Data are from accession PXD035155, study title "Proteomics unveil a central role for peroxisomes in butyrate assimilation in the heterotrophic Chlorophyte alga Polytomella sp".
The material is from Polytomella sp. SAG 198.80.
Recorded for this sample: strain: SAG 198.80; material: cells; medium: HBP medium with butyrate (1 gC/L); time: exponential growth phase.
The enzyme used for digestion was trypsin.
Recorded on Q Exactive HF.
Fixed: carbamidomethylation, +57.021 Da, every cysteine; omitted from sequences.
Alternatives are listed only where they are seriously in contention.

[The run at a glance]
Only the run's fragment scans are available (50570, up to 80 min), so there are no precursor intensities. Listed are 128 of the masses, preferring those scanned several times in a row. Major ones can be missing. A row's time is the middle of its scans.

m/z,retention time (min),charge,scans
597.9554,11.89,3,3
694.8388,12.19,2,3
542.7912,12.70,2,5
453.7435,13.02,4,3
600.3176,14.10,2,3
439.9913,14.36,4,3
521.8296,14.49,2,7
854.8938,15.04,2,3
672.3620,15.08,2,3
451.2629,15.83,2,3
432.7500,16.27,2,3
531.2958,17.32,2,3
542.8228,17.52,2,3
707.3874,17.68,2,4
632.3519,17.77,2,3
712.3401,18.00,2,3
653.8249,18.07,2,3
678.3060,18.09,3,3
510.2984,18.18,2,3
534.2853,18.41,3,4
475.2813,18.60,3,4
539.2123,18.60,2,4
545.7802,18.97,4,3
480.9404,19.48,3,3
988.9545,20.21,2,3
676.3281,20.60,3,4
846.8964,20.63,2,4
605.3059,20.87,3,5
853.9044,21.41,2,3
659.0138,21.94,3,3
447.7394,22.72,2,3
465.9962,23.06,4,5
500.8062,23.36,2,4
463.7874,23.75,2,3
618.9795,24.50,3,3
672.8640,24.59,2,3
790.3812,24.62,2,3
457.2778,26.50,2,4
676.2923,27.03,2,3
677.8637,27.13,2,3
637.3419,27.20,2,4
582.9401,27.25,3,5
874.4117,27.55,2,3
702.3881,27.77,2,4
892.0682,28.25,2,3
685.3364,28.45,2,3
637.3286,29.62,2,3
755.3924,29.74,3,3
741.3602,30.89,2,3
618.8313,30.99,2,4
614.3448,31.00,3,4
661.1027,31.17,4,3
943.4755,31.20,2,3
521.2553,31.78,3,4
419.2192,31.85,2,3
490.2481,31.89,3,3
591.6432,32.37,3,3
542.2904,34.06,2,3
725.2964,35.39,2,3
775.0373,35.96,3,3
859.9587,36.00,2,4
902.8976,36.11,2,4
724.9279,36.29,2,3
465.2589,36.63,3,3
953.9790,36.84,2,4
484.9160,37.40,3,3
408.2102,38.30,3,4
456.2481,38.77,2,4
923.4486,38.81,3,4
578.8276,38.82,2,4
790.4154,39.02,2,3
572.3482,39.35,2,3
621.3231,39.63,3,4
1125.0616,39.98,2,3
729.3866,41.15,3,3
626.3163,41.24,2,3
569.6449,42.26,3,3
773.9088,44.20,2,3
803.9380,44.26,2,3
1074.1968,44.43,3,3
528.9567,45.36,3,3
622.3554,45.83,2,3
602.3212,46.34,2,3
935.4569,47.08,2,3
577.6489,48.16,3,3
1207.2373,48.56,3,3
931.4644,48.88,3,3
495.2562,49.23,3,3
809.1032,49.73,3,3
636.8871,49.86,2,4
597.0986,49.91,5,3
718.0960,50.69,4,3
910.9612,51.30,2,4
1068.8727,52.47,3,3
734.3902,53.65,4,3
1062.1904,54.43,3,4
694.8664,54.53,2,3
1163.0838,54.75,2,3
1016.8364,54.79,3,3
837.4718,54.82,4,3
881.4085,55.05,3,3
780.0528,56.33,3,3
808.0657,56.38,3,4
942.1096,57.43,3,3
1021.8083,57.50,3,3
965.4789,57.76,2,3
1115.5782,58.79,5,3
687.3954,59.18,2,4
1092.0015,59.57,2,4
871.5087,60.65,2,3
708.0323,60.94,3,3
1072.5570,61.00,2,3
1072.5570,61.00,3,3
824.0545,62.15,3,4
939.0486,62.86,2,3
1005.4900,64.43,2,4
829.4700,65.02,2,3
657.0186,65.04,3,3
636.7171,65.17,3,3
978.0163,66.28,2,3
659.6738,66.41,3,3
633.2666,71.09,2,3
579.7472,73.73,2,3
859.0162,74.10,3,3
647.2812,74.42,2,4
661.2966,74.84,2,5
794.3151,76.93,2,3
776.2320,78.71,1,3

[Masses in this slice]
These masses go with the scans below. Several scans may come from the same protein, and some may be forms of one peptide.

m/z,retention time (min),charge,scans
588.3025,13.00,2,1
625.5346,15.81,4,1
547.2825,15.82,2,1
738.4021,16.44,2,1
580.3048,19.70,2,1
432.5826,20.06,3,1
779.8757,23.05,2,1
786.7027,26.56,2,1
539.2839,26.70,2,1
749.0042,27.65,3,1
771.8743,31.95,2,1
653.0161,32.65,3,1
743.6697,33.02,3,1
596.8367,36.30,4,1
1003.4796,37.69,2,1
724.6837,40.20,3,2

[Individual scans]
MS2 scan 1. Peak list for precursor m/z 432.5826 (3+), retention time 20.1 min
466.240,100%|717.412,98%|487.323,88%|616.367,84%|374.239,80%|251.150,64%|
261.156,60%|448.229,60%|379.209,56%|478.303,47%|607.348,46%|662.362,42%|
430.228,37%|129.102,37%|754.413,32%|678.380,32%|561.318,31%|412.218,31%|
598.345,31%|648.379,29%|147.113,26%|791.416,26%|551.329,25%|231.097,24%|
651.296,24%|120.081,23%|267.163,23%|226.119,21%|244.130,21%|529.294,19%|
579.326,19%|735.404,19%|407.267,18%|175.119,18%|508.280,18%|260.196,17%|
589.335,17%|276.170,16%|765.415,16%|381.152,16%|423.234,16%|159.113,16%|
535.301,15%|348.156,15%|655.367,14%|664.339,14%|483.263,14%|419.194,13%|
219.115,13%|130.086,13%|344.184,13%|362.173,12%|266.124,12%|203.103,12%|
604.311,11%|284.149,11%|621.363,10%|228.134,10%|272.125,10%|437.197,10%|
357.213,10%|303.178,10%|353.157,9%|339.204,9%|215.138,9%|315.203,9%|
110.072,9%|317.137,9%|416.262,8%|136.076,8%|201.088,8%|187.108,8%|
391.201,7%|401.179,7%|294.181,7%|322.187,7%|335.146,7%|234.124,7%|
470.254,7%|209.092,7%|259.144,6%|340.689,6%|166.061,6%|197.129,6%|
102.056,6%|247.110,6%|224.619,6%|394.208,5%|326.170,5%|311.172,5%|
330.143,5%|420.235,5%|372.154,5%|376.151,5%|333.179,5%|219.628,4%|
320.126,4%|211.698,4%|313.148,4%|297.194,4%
Proposed peptide: IHQSITEILNK
P(correct): 99%
Labelled peaks:
147.11 → y_1
261.16 → y_2
374.24 → y_3
487.32 → y_4
616.37 → y_5
717.41 → y_6
251.15 → b_2
379.21 → b_3
466.24 → b_4
579.33 → b_5
340.69 → b_6^2
129.10 → y_1-H2O
130.09 → y_1-NH3
244.13 → y_2-NH3
357.21 → y_3-NH3
448.23 → b_4-H2O
224.62 → b_4-H2O^2
561.32 → b_5-H2O
662.36 → b_6-H2O
551.33 → a_5
197.13 → int IT-H2O
203.10 → int TE-CO
215.14 → int IT
228.13 → int LN
231.10 → int TE
266.12 → int HQ
326.17 → int ITE-H2O
335.15 → int HQS-H2O
344.18 → int ITE
353.16 → int HQS
430.23 → int QSIT
102.06 → immonium E
110.07 → immonium H

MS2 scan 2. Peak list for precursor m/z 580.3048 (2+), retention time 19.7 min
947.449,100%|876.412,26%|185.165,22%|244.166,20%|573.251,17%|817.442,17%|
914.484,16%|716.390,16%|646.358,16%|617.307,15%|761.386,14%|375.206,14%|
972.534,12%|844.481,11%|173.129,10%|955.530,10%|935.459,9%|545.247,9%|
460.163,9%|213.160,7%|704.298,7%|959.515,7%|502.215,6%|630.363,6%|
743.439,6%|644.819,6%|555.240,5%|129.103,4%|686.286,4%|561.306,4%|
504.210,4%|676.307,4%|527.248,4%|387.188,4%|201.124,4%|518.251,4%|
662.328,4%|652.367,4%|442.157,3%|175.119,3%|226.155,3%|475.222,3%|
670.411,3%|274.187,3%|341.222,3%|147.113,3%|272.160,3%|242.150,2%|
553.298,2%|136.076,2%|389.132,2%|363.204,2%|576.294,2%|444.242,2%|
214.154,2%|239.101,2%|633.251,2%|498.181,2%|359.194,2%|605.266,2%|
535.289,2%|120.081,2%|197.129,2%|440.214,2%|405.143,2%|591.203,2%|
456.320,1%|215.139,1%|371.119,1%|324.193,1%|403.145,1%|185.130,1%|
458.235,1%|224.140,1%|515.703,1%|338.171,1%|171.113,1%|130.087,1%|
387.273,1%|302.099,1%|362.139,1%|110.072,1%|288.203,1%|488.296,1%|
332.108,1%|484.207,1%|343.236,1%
Proposed peptide: VIADDTGIMPK
P(correct): 99%
Labelled peaks:
147.11 → y_1
244.17 → y_2
375.21 → y_3
646.36 → y_6
761.39 → y_7
876.41 → y_8
947.45 → y_9
213.16 → b_2
129.10 → y_1-H2O
130.09 → y_1-NH3
226.16 → y_2-H2O
185.17 → a_2
171.11 → int GI
185.13 → int IA
272.16 → int TGI
302.10 → int ADD
332.11 → int DDT
387.19 → int DTGI
389.13 → int DDTG
403.15 → int ADDT

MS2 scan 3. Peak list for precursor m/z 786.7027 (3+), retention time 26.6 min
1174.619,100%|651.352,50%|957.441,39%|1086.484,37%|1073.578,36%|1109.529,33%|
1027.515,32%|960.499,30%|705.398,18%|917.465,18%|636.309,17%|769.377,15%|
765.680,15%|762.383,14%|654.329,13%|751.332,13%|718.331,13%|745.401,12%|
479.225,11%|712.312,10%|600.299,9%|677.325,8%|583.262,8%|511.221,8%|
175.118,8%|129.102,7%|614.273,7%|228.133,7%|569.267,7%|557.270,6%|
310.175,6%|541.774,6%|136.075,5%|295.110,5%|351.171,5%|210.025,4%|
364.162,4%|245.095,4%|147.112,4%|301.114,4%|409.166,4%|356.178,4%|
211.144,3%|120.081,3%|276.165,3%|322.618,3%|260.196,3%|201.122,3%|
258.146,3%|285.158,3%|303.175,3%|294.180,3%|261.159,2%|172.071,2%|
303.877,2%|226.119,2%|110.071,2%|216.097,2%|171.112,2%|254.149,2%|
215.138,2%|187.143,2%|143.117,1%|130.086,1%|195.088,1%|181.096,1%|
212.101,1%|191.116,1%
Proposed peptide: KYGHNEIDEPM(+15.99)FTQPLMYK picked at isotope +1
P(correct): 90%
Labelled peaks:
147.11 → y_1
310.18 → y_2
651.35 → y_5
636.31 → y_10^2
957.44 → b_8
479.23 → b_8^2
1086.48 → b_9
129.10 → y_1-H2O
130.09 → y_1-NH3
762.38 → y_6-NH3
583.26 → b_5-NH3
110.07 → immonium H
120.08 → immonium F
136.08 → immonium Y

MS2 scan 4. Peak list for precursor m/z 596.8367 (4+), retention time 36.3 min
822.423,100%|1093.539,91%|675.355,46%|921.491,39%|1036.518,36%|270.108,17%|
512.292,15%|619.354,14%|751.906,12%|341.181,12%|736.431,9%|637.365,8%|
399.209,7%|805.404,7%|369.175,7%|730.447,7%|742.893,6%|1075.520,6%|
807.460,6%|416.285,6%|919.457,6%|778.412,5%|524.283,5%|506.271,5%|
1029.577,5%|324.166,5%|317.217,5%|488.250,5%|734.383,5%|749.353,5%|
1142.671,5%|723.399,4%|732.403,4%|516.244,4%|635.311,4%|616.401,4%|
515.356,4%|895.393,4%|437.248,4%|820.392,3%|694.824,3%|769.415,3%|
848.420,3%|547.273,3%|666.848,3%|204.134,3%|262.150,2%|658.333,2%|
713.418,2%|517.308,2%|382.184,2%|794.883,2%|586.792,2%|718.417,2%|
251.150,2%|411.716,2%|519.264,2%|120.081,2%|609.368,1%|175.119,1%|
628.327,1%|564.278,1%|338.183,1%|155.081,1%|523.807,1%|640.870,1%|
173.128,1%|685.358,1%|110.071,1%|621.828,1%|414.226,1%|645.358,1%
Proposed peptide: SVHLSLVANPSHLEAVNTVVLGK
P(correct): 99%
Labelled peaks:
204.13 → y_2
317.22 → y_3
416.29 → y_4
515.36 → y_5
616.40 → y_6
730.45 → y_7
1029.58 → y_10
1142.67 → y_11
732.40 → y_14^2
324.17 → b_3
437.25 → b_4
524.28 → b_5
637.37 → b_6
736.43 → b_7
807.46 → b_8
621.83 → b_12^2
742.89 → b_14^2
778.41 → b_15^2
713.42 → y_7-NH3
723.40 → y_14-H2O^2
506.27 → b_5-H2O
619.35 → b_6-H2O
718.42 → b_7-H2O
734.38 → b_14-NH3^2
769.42 → b_15-H2O^2
609.37 → a_6
338.18 → int HLS
564.28 → int PSHLE
635.31 → int PSHLEA
110.07 → immonium H

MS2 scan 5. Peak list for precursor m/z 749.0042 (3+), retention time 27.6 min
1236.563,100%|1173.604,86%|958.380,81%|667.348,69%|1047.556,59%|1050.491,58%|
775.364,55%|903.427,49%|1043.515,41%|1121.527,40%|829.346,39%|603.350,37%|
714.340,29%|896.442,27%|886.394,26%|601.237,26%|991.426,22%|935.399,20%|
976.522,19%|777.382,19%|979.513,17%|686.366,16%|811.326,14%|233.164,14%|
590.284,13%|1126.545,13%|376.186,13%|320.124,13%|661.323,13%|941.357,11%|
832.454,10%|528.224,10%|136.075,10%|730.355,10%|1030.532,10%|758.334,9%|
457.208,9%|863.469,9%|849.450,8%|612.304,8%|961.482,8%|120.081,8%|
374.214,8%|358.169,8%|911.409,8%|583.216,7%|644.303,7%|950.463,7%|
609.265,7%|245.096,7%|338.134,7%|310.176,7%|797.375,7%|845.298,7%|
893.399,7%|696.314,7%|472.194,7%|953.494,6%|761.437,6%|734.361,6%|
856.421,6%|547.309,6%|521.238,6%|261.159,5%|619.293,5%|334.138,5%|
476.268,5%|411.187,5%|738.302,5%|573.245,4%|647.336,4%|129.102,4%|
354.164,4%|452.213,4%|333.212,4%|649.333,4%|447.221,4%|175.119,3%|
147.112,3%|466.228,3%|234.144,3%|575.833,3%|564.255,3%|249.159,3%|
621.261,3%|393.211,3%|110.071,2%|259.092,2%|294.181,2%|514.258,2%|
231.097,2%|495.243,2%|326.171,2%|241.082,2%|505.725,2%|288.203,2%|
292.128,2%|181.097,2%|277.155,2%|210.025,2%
Proposed peptide: YGHNEIDEPM(+15.99)FTQPLM(+15.99)YK
P(correct): 99%
Labelled peaks:
147.11 → y_1
310.18 → y_2
457.21 → y_3
667.35 → y_5
896.44 → y_7
1043.52 → y_8
644.30 → y_10^2
472.19 → b_4
601.24 → b_5
829.35 → b_7
958.38 → b_8
528.22 → b_9^2
129.10 → y_1-H2O
393.21 → y_3-CH4SO
603.35 → y_5-CH4SO
832.45 → y_7-CH4SO
612.30 → y_10-CH4SO^2
583.22 → b_5-H2O
696.31 → b_6-H2O
811.33 → b_7-H2O
941.36 → b_8-NH3
886.39 → b_15-NH3^2
521.24 → int PLM(+15.99)Y
110.07 → immonium H
120.08 → immonium F
136.08 → immonium Y
Probable co-eluting peptide: SSYIANTTIASIEK (2+, m/z 749.39): b_3 338.13, y_4 476.27, y_5 547.31, y_7 761.44, y_9 976.52

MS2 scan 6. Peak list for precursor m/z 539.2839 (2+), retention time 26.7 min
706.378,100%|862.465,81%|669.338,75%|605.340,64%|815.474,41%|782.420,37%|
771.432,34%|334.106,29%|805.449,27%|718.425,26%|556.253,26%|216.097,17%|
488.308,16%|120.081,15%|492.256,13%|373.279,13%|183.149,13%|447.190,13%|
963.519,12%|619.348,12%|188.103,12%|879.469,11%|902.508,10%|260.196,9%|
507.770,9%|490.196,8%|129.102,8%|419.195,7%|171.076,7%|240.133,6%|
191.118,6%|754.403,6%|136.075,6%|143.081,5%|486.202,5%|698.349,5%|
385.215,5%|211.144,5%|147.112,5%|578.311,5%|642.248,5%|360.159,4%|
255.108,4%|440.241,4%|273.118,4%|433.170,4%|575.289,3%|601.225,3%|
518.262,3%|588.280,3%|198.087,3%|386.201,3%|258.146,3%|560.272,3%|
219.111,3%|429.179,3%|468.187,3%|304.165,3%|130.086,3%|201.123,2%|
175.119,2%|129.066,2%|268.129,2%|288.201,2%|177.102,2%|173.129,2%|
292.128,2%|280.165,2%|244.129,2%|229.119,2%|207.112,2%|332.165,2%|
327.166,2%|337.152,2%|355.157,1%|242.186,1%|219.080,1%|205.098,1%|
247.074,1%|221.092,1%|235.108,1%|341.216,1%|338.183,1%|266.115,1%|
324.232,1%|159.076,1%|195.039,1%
Proposed peptide: NTGVSMDILK
P(correct): 99%
Labelled peaks:
147.11 → y_1
260.20 → y_2
373.28 → y_3
488.31 → y_4
619.35 → y_5
706.38 → y_6
805.45 → y_7
862.47 → y_8
963.52 → y_9
216.10 → b_2
273.12 → b_3
129.10 → y_1-H2O
130.09 → y_1-NH3
242.19 → y_2-H2O
198.09 → b_2-H2O
255.11 → b_3-H2O
355.16 → b_4-NH3
188.10 → a_2
240.13 → int TGV-H2O
244.13 → int GVS
258.15 → int TGV
334.11 → int SMD
360.16 → int MDI
447.19 → int SMDI

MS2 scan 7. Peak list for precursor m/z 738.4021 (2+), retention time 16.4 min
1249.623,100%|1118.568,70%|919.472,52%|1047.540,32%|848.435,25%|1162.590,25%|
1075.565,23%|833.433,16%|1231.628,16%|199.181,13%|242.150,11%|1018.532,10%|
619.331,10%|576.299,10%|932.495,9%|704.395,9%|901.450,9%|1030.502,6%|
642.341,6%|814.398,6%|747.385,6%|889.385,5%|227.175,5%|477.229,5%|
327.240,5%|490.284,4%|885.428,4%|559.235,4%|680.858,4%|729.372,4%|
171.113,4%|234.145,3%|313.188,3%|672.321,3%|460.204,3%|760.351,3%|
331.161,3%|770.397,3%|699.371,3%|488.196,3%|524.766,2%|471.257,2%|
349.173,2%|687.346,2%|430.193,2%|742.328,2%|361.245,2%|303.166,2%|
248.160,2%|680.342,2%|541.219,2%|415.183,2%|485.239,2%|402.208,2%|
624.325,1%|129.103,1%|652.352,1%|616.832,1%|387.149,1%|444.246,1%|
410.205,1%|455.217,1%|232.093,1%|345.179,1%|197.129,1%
Proposed peptide: LISSGVATQEEITK
P(correct): 99%
Labelled peaks:
248.16 → y_2
361.25 → y_3
490.28 → y_4
619.33 → y_5
747.39 → y_6
848.44 → y_7
919.47 → y_8
1018.53 → y_9
1075.57 → y_10
1162.59 → y_11
1249.62 → y_12
227.18 → b_2
129.10 → y_1-H2O
729.37 → y_6-H2O
901.45 → y_8-H2O
1231.63 → y_12-H2O
199.18 → a_2
171.11 → int VA
232.09 → int SSG
331.16 → int SSGV
345.18 → int ISSG
387.15 → int QEE
430.19 → int ATQE
488.20 → int TQEE

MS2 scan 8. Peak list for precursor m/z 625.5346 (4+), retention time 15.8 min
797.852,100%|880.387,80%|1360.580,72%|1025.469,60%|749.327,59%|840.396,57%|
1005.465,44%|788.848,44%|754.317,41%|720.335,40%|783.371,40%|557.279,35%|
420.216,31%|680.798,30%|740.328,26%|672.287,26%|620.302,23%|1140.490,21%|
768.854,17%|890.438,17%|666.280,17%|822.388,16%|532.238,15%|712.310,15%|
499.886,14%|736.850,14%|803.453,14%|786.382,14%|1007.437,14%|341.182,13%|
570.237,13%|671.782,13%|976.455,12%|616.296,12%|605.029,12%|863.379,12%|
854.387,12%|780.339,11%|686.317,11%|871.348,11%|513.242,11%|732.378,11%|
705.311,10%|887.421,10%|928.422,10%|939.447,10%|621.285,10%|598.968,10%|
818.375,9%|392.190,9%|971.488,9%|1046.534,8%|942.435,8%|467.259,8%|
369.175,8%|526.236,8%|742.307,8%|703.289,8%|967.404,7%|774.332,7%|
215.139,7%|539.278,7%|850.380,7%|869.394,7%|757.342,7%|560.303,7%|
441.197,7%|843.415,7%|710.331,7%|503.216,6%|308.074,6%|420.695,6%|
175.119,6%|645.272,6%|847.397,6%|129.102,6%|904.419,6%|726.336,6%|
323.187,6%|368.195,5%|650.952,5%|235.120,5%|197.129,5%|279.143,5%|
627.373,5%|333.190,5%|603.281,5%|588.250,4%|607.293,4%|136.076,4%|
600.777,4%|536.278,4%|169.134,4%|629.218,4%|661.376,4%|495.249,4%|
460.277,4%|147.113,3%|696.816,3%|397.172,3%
Proposed peptide: QSGLVCM(+15.99)LPHGYDGQGPEHSSAR
P(correct): 99%
Labelled peaks:
175.12 → y_1
333.19 → y_3
420.22 → y_4
557.28 → y_5
279.14 → y_5^2
686.32 → y_6
783.37 → y_7
392.19 → y_7^2
840.40 → y_8
420.70 → y_8^2
1025.47 → y_10
513.24 → y_10^2
1140.49 → y_11
1360.58 → y_13
680.80 → y_13^2
749.33 → y_14^2
499.89 → y_14^3
797.85 → y_15^2
532.24 → y_15^3
854.39 → y_16^2
672.29 → y_18^3
705.31 → y_19^3
822.39 → y_8-H2O
671.78 → y_13-H2O^2
740.33 → y_14-H2O^2
788.85 → y_15-H2O^2
368.20 → b_4-H2O
369.18 → b_4-NH3
467.26 → b_5-H2O
774.33 → b_7-H2O
887.42 → b_8-H2O
757.34 → b_14-H2O^2
621.29 → precursor-NH3^4
235.12 → int PH
308.07 → int CM(+15.99)
136.08 → immonium Y

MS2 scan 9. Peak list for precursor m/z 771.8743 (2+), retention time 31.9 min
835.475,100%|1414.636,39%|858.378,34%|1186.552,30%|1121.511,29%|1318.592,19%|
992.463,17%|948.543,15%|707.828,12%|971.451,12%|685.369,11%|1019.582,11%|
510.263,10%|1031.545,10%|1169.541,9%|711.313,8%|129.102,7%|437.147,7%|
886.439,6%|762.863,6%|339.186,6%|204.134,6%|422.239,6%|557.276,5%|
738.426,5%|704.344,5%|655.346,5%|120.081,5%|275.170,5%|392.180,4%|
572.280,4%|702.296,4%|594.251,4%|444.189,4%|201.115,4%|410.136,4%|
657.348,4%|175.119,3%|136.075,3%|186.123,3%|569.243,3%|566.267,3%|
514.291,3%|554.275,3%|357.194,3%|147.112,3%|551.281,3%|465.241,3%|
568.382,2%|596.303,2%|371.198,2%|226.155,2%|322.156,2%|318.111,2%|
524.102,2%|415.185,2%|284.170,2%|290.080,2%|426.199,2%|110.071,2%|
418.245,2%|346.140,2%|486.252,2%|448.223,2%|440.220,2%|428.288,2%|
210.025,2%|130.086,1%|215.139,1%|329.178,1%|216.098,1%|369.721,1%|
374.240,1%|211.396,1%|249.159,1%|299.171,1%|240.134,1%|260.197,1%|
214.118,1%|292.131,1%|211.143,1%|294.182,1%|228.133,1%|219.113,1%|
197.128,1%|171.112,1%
Proposed peptide: KPMSQIFCEFAGK
P(correct): 99%
Labelled peaks:
147.11 → y_1
204.13 → y_2
275.17 → y_3
422.24 → y_4
551.28 → y_5
711.31 → y_6
858.38 → y_7
971.45 → y_8
1186.55 → y_10
1414.64 → y_12
707.83 → y_12^2
226.16 → b_2
357.19 → b_3
572.28 → b_5
685.37 → b_6
992.46 → b_8
1121.51 → b_9
129.10 → y_1-H2O
130.09 → y_1-NH3
186.12 → y_2-H2O
339.19 → b_3-H2O
554.28 → b_5-H2O
762.86 → precursor-H2O^2
216.10 → int SQ
219.11 → int FA
290.08 → int CE
437.15 → int FCE
444.19 → int PMSQ
557.28 → int PMSQI
704.34 → int PMSQIF
120.08 → immonium F

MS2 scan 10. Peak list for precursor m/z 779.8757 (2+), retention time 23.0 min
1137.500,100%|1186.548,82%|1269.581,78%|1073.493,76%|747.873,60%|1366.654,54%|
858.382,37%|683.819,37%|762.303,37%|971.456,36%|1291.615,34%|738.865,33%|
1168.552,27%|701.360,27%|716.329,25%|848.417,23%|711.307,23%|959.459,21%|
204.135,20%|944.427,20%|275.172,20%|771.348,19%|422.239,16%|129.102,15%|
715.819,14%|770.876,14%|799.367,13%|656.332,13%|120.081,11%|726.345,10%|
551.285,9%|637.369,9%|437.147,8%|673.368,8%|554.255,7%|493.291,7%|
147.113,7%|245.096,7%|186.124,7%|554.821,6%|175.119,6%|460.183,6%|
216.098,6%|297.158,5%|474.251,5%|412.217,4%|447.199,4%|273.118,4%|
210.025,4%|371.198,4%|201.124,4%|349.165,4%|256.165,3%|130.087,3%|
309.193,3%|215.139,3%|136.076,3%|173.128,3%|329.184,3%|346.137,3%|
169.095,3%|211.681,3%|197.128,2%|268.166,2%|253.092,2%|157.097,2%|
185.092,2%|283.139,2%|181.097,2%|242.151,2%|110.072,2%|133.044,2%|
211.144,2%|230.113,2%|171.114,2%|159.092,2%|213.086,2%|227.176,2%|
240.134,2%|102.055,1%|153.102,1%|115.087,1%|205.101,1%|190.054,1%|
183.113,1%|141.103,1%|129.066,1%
Compared with scan 9, the neutral mass is about 16.00 Da heavier. Shared peaks include that scan's y_2, y_3, y_4, y_5, y_6, y_7, y_8 and y_10. Moved by the same mass, divided by the ion's charge: scan 9's b_6 to 701.36, b_9 to 1137.50, y_12^2 to 715.82.
Proposed peptide: KPM(+15.99)SQIFCEFAGK
P(correct): 99%
Labelled peaks:
147.11 → y_1
204.14 → y_2
275.17 → y_3
422.24 → y_4
551.29 → y_5
711.31 → y_6
858.38 → y_7
971.46 → y_8
1186.55 → y_10
715.82 → y_12^2
701.36 → b_6
848.42 → b_7
1137.50 → b_9
129.10 → y_1-H2O
130.09 → y_1-NH3
186.12 → y_2-H2O
1168.55 → y_10-H2O
1269.58 → y_11-CH4SO
683.82 → y_12-CH4SO^2
309.19 → b_3-CH4SO
673.37 → a_6
747.87 → precursor-CH4SO^2
770.88 → precursor-H2O^2
771.35 → precursor-NH3^2
129.07 → int AG
216.10 → int SQ
242.15 → int QI
245.10 → int PM(+15.99)
437.15 → int FCE
460.18 → int PM(+15.99)SQ
102.06 → immonium E
120.08 → immonium F
133.04 → immonium C(cam)

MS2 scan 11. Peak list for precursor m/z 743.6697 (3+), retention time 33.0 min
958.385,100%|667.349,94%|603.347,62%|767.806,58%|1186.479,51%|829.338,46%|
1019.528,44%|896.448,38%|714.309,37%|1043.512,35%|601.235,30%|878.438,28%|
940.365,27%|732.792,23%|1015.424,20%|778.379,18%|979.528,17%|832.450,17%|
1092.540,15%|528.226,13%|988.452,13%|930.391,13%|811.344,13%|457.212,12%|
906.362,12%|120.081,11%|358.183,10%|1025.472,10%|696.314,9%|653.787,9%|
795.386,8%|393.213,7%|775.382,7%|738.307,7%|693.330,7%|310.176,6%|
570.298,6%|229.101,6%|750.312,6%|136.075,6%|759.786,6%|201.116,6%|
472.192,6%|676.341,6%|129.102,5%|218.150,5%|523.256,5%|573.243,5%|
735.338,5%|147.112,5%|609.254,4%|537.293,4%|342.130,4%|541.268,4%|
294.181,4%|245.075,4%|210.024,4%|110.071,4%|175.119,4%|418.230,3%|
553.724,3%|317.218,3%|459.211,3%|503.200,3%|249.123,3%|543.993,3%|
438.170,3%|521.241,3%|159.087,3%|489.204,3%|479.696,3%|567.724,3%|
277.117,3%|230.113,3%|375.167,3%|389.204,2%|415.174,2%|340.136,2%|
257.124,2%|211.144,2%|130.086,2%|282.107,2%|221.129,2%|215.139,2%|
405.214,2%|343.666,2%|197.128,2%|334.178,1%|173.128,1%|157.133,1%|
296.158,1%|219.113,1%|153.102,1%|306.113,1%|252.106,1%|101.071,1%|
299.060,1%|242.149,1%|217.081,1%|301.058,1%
Compared with scan 5, this peptide measures about 16.00 Da lighter. The peaks in common include scan 5's b_8, b_9^2, y_1, y_2, y_3, y_5, y_7 and y_8.
Proposed peptide: YGHNEIDEPMFTQPLM(+15.99)YK
P(correct): 99%
Labelled peaks:
147.11 → y_1
310.18 → y_2
457.21 → y_3
570.30 → y_4
667.35 → y_5
334.18 → y_5^2
896.45 → y_7
1043.51 → y_8
472.19 → b_4
601.24 → b_5
714.31 → b_6
829.34 → b_7
415.17 → b_7^2
958.39 → b_8
479.70 → b_8^2
528.23 → b_9^2
1186.48 → b_10
129.10 → y_1-H2O
130.09 → y_1-NH3
393.21 → y_3-CH4SO
603.35 → y_5-CH4SO
778.38 → y_6-NH3
832.45 → y_7-CH4SO
878.44 → y_7-H2O
979.53 → y_8-CH4SO
340.14 → b_3-H2O
696.31 → b_6-H2O
811.34 → b_7-H2O
940.37 → b_8-H2O
573.24 → a_5
930.39 → a_8
211.14 → int PL
217.08 → int DE-CO
221.13 → int FT-CO
229.10 → int PM
230.11 → int TQ
245.08 → int DE
249.12 → int FT
252.11 → int HN
342.13 → int DEP
438.17 → int GHNE
521.24 → int PLM(+15.99)Y
101.07 → immonium Q
110.07 → immonium H
120.08 → immonium F
136.08 → immonium Y

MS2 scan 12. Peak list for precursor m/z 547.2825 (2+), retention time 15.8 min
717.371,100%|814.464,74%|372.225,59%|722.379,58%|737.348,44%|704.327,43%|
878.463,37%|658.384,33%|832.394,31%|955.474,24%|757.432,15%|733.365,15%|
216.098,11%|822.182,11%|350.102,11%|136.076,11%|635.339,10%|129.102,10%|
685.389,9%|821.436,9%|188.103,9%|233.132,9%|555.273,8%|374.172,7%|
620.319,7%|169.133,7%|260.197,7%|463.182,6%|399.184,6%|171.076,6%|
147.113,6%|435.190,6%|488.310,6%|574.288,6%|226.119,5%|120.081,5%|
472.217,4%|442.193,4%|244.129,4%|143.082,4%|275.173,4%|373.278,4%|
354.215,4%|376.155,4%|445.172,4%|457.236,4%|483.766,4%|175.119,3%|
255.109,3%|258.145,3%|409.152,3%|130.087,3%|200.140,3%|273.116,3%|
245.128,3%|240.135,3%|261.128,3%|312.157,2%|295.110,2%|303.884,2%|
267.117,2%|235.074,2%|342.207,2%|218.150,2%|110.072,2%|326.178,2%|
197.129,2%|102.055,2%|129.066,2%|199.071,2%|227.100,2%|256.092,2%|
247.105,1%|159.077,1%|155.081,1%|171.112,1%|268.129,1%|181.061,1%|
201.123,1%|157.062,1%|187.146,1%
Compared with scan 6, this peptide measures about 16.00 Da heavier. Shared peaks include scan 6's b_2, b_3, y_1, y_2, y_3 and y_4. Moved by the same mass: scan 6's y_5 to 635.34, y_6 to 722.38, y_7 to 821.44, y_8 to 878.46.
Proposed peptide: NTGVSM(+15.99)DILK
P(correct): 99%
Labelled peaks:
147.11 → y_1
260.20 → y_2
373.28 → y_3
488.31 → y_4
635.34 → y_5
722.38 → y_6
821.44 → y_7
878.46 → y_8
216.10 → b_2
273.12 → b_3
129.10 → y_1-H2O
130.09 → y_1-NH3
814.46 → y_8-CH4SO
199.07 → b_2-NH3
255.11 → b_3-H2O
256.09 → b_3-NH3
442.19 → b_5-NH3
188.10 → a_2
245.13 → a_3
226.12 → int GVS-H2O
240.14 → int TGV-H2O
244.13 → int GVS
258.15 → int TGV
350.10 → int SM(+15.99)D
376.16 → int M(+15.99)DI
463.18 → int SM(+15.99)DI
Probable co-eluting peptide: SDKPFEPVYSDPGAK (3+, m/z 546.27): y_2 218.15, y_3 275.17, y_4 372.23, b_6 704.33, y_7 737.35

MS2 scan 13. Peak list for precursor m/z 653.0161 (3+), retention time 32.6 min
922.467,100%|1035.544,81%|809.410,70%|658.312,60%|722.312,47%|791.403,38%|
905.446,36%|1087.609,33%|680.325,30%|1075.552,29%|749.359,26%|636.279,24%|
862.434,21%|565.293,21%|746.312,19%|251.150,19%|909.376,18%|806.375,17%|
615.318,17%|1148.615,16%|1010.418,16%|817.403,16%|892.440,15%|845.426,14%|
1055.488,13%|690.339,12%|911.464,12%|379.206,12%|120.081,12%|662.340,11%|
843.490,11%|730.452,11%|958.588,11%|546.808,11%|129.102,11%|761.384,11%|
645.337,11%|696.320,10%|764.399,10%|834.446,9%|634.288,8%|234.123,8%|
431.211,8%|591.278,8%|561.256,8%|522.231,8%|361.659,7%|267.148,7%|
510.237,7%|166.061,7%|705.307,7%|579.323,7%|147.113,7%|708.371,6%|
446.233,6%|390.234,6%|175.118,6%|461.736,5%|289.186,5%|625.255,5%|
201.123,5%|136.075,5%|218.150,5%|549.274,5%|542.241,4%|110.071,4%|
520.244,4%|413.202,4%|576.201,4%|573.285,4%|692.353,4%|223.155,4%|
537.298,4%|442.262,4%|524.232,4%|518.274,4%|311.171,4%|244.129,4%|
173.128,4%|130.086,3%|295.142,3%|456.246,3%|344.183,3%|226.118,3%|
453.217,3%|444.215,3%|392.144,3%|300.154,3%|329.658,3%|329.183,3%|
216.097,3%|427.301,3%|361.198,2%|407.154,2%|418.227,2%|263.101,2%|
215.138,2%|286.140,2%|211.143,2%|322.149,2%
Compared with scan 1, the neutral mass is about 661.30 Da heavier. Recurring here: that scan's b_2, b_3, b_5 and y_1. Moved by the same mass: that scan's y_2 to 922.47 (y_8 here), y_3 to 1035.54 (y_9 here), y_4 to 1148.62 (y_10 here).
Proposed peptide: IHQSITEILNKDFEAAK
P(correct): 99%
Labelled peaks:
147.11 → y_1
218.15 → y_2
289.19 → y_3
418.23 → y_4
565.29 → y_5
680.33 → y_6
922.47 → y_8
461.74 → y_8^2
1035.54 → y_9
518.27 → y_9^2
1148.62 → y_10
615.32 → y_16^3
251.15 → b_2
379.21 → b_3
579.32 → b_5
809.41 → b_7
129.10 → y_1-H2O
130.09 → y_1-NH3
201.12 → y_2-NH3
905.45 → y_8-NH3
453.22 → y_8-NH3^2
845.43 → y_15-NH3^2
361.20 → b_3-H2O
791.40 → b_7-H2O
223.16 → a_2
215.14 → int IT
216.10 → int QS
244.13 → int KD
263.10 → int DF
311.17 → int QSI-H2O
329.18 → int QSI
344.18 → int ITE
392.14 → int DFE
431.21 → int SITE
110.07 → immonium H
120.08 → immonium F

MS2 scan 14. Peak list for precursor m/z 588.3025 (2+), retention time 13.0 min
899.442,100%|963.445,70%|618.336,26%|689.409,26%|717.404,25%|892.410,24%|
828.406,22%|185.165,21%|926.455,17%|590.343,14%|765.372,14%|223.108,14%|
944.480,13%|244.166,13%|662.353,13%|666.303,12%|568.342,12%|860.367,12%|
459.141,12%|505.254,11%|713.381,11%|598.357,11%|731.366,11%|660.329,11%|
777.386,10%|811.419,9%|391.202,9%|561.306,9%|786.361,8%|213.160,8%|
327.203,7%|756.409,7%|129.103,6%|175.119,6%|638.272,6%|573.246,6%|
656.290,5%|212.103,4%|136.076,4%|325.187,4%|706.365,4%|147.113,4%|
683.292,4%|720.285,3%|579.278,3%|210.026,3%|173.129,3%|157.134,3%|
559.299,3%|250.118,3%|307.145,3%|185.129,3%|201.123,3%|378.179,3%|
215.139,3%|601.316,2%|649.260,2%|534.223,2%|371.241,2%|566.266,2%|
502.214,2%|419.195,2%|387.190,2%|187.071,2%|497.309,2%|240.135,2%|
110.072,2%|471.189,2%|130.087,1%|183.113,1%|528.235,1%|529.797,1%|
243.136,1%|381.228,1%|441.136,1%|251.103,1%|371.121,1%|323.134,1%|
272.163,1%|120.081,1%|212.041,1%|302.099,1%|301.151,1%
Compared with scan 2, the neutral mass is about 16.00 Da heavier. The peaks in common include that scan's b_2, y_1 and y_2. Shifted by that mass: scan 2's y_3 to 391.20, y_6 to 662.35, y_7 to 777.39, y_8 to 892.41, y_9 to 963.45.
Proposed peptide: VIADDTGIM(+15.99)PK
P(correct): 99%
Labelled peaks:
147.11 → y_1
244.17 → y_2
391.20 → y_3
561.31 → y_5
662.35 → y_6
777.39 → y_7
892.41 → y_8
963.45 → y_9
213.16 → b_2
129.10 → y_1-H2O
130.09 → y_1-NH3
327.20 → y_3-CH4SO
497.31 → y_5-CH4SO
598.36 → y_6-CH4SO
713.38 → y_7-CH4SO
828.41 → y_8-CH4SO
899.44 → y_9-CH4SO
185.17 → a_2
302.10 → int ADD
387.19 → int DTGI
419.20 → int TGIM(+15.99)

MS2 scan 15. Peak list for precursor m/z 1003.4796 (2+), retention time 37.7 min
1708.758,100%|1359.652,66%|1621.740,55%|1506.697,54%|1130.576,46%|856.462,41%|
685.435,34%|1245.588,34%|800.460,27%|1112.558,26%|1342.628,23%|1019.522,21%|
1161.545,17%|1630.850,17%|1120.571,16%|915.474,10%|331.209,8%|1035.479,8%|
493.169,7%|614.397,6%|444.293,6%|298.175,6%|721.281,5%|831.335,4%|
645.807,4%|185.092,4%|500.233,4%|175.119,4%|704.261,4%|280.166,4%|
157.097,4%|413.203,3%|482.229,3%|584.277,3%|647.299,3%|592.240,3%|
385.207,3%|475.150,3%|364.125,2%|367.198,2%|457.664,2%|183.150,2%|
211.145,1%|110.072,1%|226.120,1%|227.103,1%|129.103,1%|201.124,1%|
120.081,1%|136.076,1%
Proposed peptide: SPLSDFNDQSDDAGIIGVR
P(correct): 99%
Labelled peaks:
175.12 → y_1
331.21 → y_3
444.29 → y_4
614.40 → y_6
685.44 → y_7
800.46 → y_8
915.47 → y_9
1130.58 → y_11
1245.59 → y_12
1359.65 → y_13
1506.70 → y_14
1621.74 → y_15
1708.76 → y_16
185.09 → b_2
298.18 → b_3
385.21 → b_4
500.23 → b_5
647.30 → b_6
1112.56 → y_11-H2O
1342.63 → y_13-NH3
280.17 → b_3-H2O
367.20 → b_4-H2O
482.23 → b_5-H2O
157.10 → a_2
183.15 → int PL-CO
201.12 → int LS
211.15 → int PL
413.20 → int PLSD
120.08 → immonium F

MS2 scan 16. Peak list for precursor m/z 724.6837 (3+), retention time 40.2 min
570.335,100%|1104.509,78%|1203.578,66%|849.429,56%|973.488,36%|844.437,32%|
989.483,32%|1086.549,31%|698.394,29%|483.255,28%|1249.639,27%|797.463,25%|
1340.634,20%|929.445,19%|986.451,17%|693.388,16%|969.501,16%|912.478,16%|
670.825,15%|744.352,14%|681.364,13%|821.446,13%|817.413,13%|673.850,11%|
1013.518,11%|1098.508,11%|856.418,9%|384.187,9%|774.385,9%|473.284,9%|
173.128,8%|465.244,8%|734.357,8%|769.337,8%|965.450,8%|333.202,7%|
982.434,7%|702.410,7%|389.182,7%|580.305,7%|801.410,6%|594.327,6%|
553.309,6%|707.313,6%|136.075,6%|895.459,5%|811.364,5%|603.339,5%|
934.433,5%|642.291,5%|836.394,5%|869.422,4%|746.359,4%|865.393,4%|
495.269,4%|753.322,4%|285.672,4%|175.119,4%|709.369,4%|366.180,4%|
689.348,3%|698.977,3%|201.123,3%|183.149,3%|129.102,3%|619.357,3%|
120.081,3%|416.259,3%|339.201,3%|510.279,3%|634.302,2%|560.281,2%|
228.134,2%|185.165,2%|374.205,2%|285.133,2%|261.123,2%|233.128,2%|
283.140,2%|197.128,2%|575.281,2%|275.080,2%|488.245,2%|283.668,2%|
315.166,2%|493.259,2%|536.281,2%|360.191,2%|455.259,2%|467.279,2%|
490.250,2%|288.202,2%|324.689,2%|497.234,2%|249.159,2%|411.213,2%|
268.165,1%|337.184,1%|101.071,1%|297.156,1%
Proposed peptide: SLNCPIFHVN(+0.98)GDDVESVIR
P(correct): 99%
Labelled peaks:
175.12 → y_1
288.20 → y_2
603.34 → y_5
702.41 → y_6
989.48 → y_9
1104.51 → y_10
1203.58 → y_11
1340.63 → y_12
670.83 → y_12^2
744.35 → y_13^2
849.43 → y_15^2
929.45 → y_16^2
986.45 → y_17^2
201.12 → b_2
315.17 → b_3
297.16 → b_3-H2O
173.13 → a_2
495.27 → int PIFH
120.08 → immonium F

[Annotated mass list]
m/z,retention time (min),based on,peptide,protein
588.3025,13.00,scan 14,VIADDTGIM(+15.99)PK,"2-oxoglutarate dehydrogenase, mitochondrial (A0A7S0YTI5)"
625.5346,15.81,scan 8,QSGLVCM(+15.99)LPHGYDGQGPEHSSAR,"2-oxoglutarate dehydrogenase, mitochondrial (A0A7S0YTI5)"
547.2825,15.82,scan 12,NTGVSM(+15.99)DILK,"2-oxoglutarate dehydrogenase, mitochondrial (A0A7S0YTI5)"
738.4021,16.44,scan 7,LISSGVATQEEITK,"2-oxoglutarate dehydrogenase, mitochondrial (A0A7S0YTI5)"
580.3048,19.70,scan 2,VIADDTGIMPK,"2-oxoglutarate dehydrogenase, mitochondrial (A0A7S0YTI5)"
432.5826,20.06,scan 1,IHQSITEILNK,"2-oxoglutarate dehydrogenase, mitochondrial (A0A7S0YTI5)"
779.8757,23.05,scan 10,KPM(+15.99)SQIFCEFAGK,"2-oxoglutarate dehydrogenase, mitochondrial (A0A7S0YTI5)"
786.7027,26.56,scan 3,KYGHNEIDEPM(+15.99)FTQPLMYK picked at isotope +1,"2-oxoglutarate dehydrogenase, mitochondrial (A0A7S0YTI5)"
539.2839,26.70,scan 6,NTGVSMDILK,"2-oxoglutarate dehydrogenase, mitochondrial (A0A7S0YTI5)"
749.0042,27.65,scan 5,YGHNEIDEPM(+15.99)FTQPLM(+15.99)YK,"2-oxoglutarate dehydrogenase, mitochondrial (A0A7S0YTI5)"
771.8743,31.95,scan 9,KPMSQIFCEFAGK,"2-oxoglutarate dehydrogenase, mitochondrial (A0A7S0YTI5)"
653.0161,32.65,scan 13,IHQSITEILNKDFEAAK,"2-oxoglutarate dehydrogenase, mitochondrial (A0A7S0YTI5)"
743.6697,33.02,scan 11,YGHNEIDEPMFTQPLM(+15.99)YK,"2-oxoglutarate dehydrogenase, mitochondrial (A0A7S0YTI5)"
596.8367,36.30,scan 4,SVHLSLVANPSHLEAVNTVVLGK,"2-oxoglutarate dehydrogenase, mitochondrial (A0A7S0YTI5)"
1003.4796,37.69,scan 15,SPLSDFNDQSDDAGIIGVR,"2-oxoglutarate dehydrogenase, mitochondrial (A0A7S0YTI5)"
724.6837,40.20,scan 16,SLNCPIFHVN(+0.98)GDDVESVIR,"2-oxoglutarate dehydrogenase, mitochondrial (A0A7S0YTI5)"

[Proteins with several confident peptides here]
- Scans 1, 2, 3, 4, 5, 6, 7, 8, 9, 10, 11, 12, 13, 14, 15 and 16: 12 peptides of 2-oxoglutarate dehydrogenase, mitochondrial (PPAR00522_LOCUS21743, A0A7S0YTI5, Polytomella parva). These scans cover residues 307-319, 351-373, 453-471, 496-514, 530-560, 588-597, 755-777, 858-876 and 880-890 of its 1027 residues.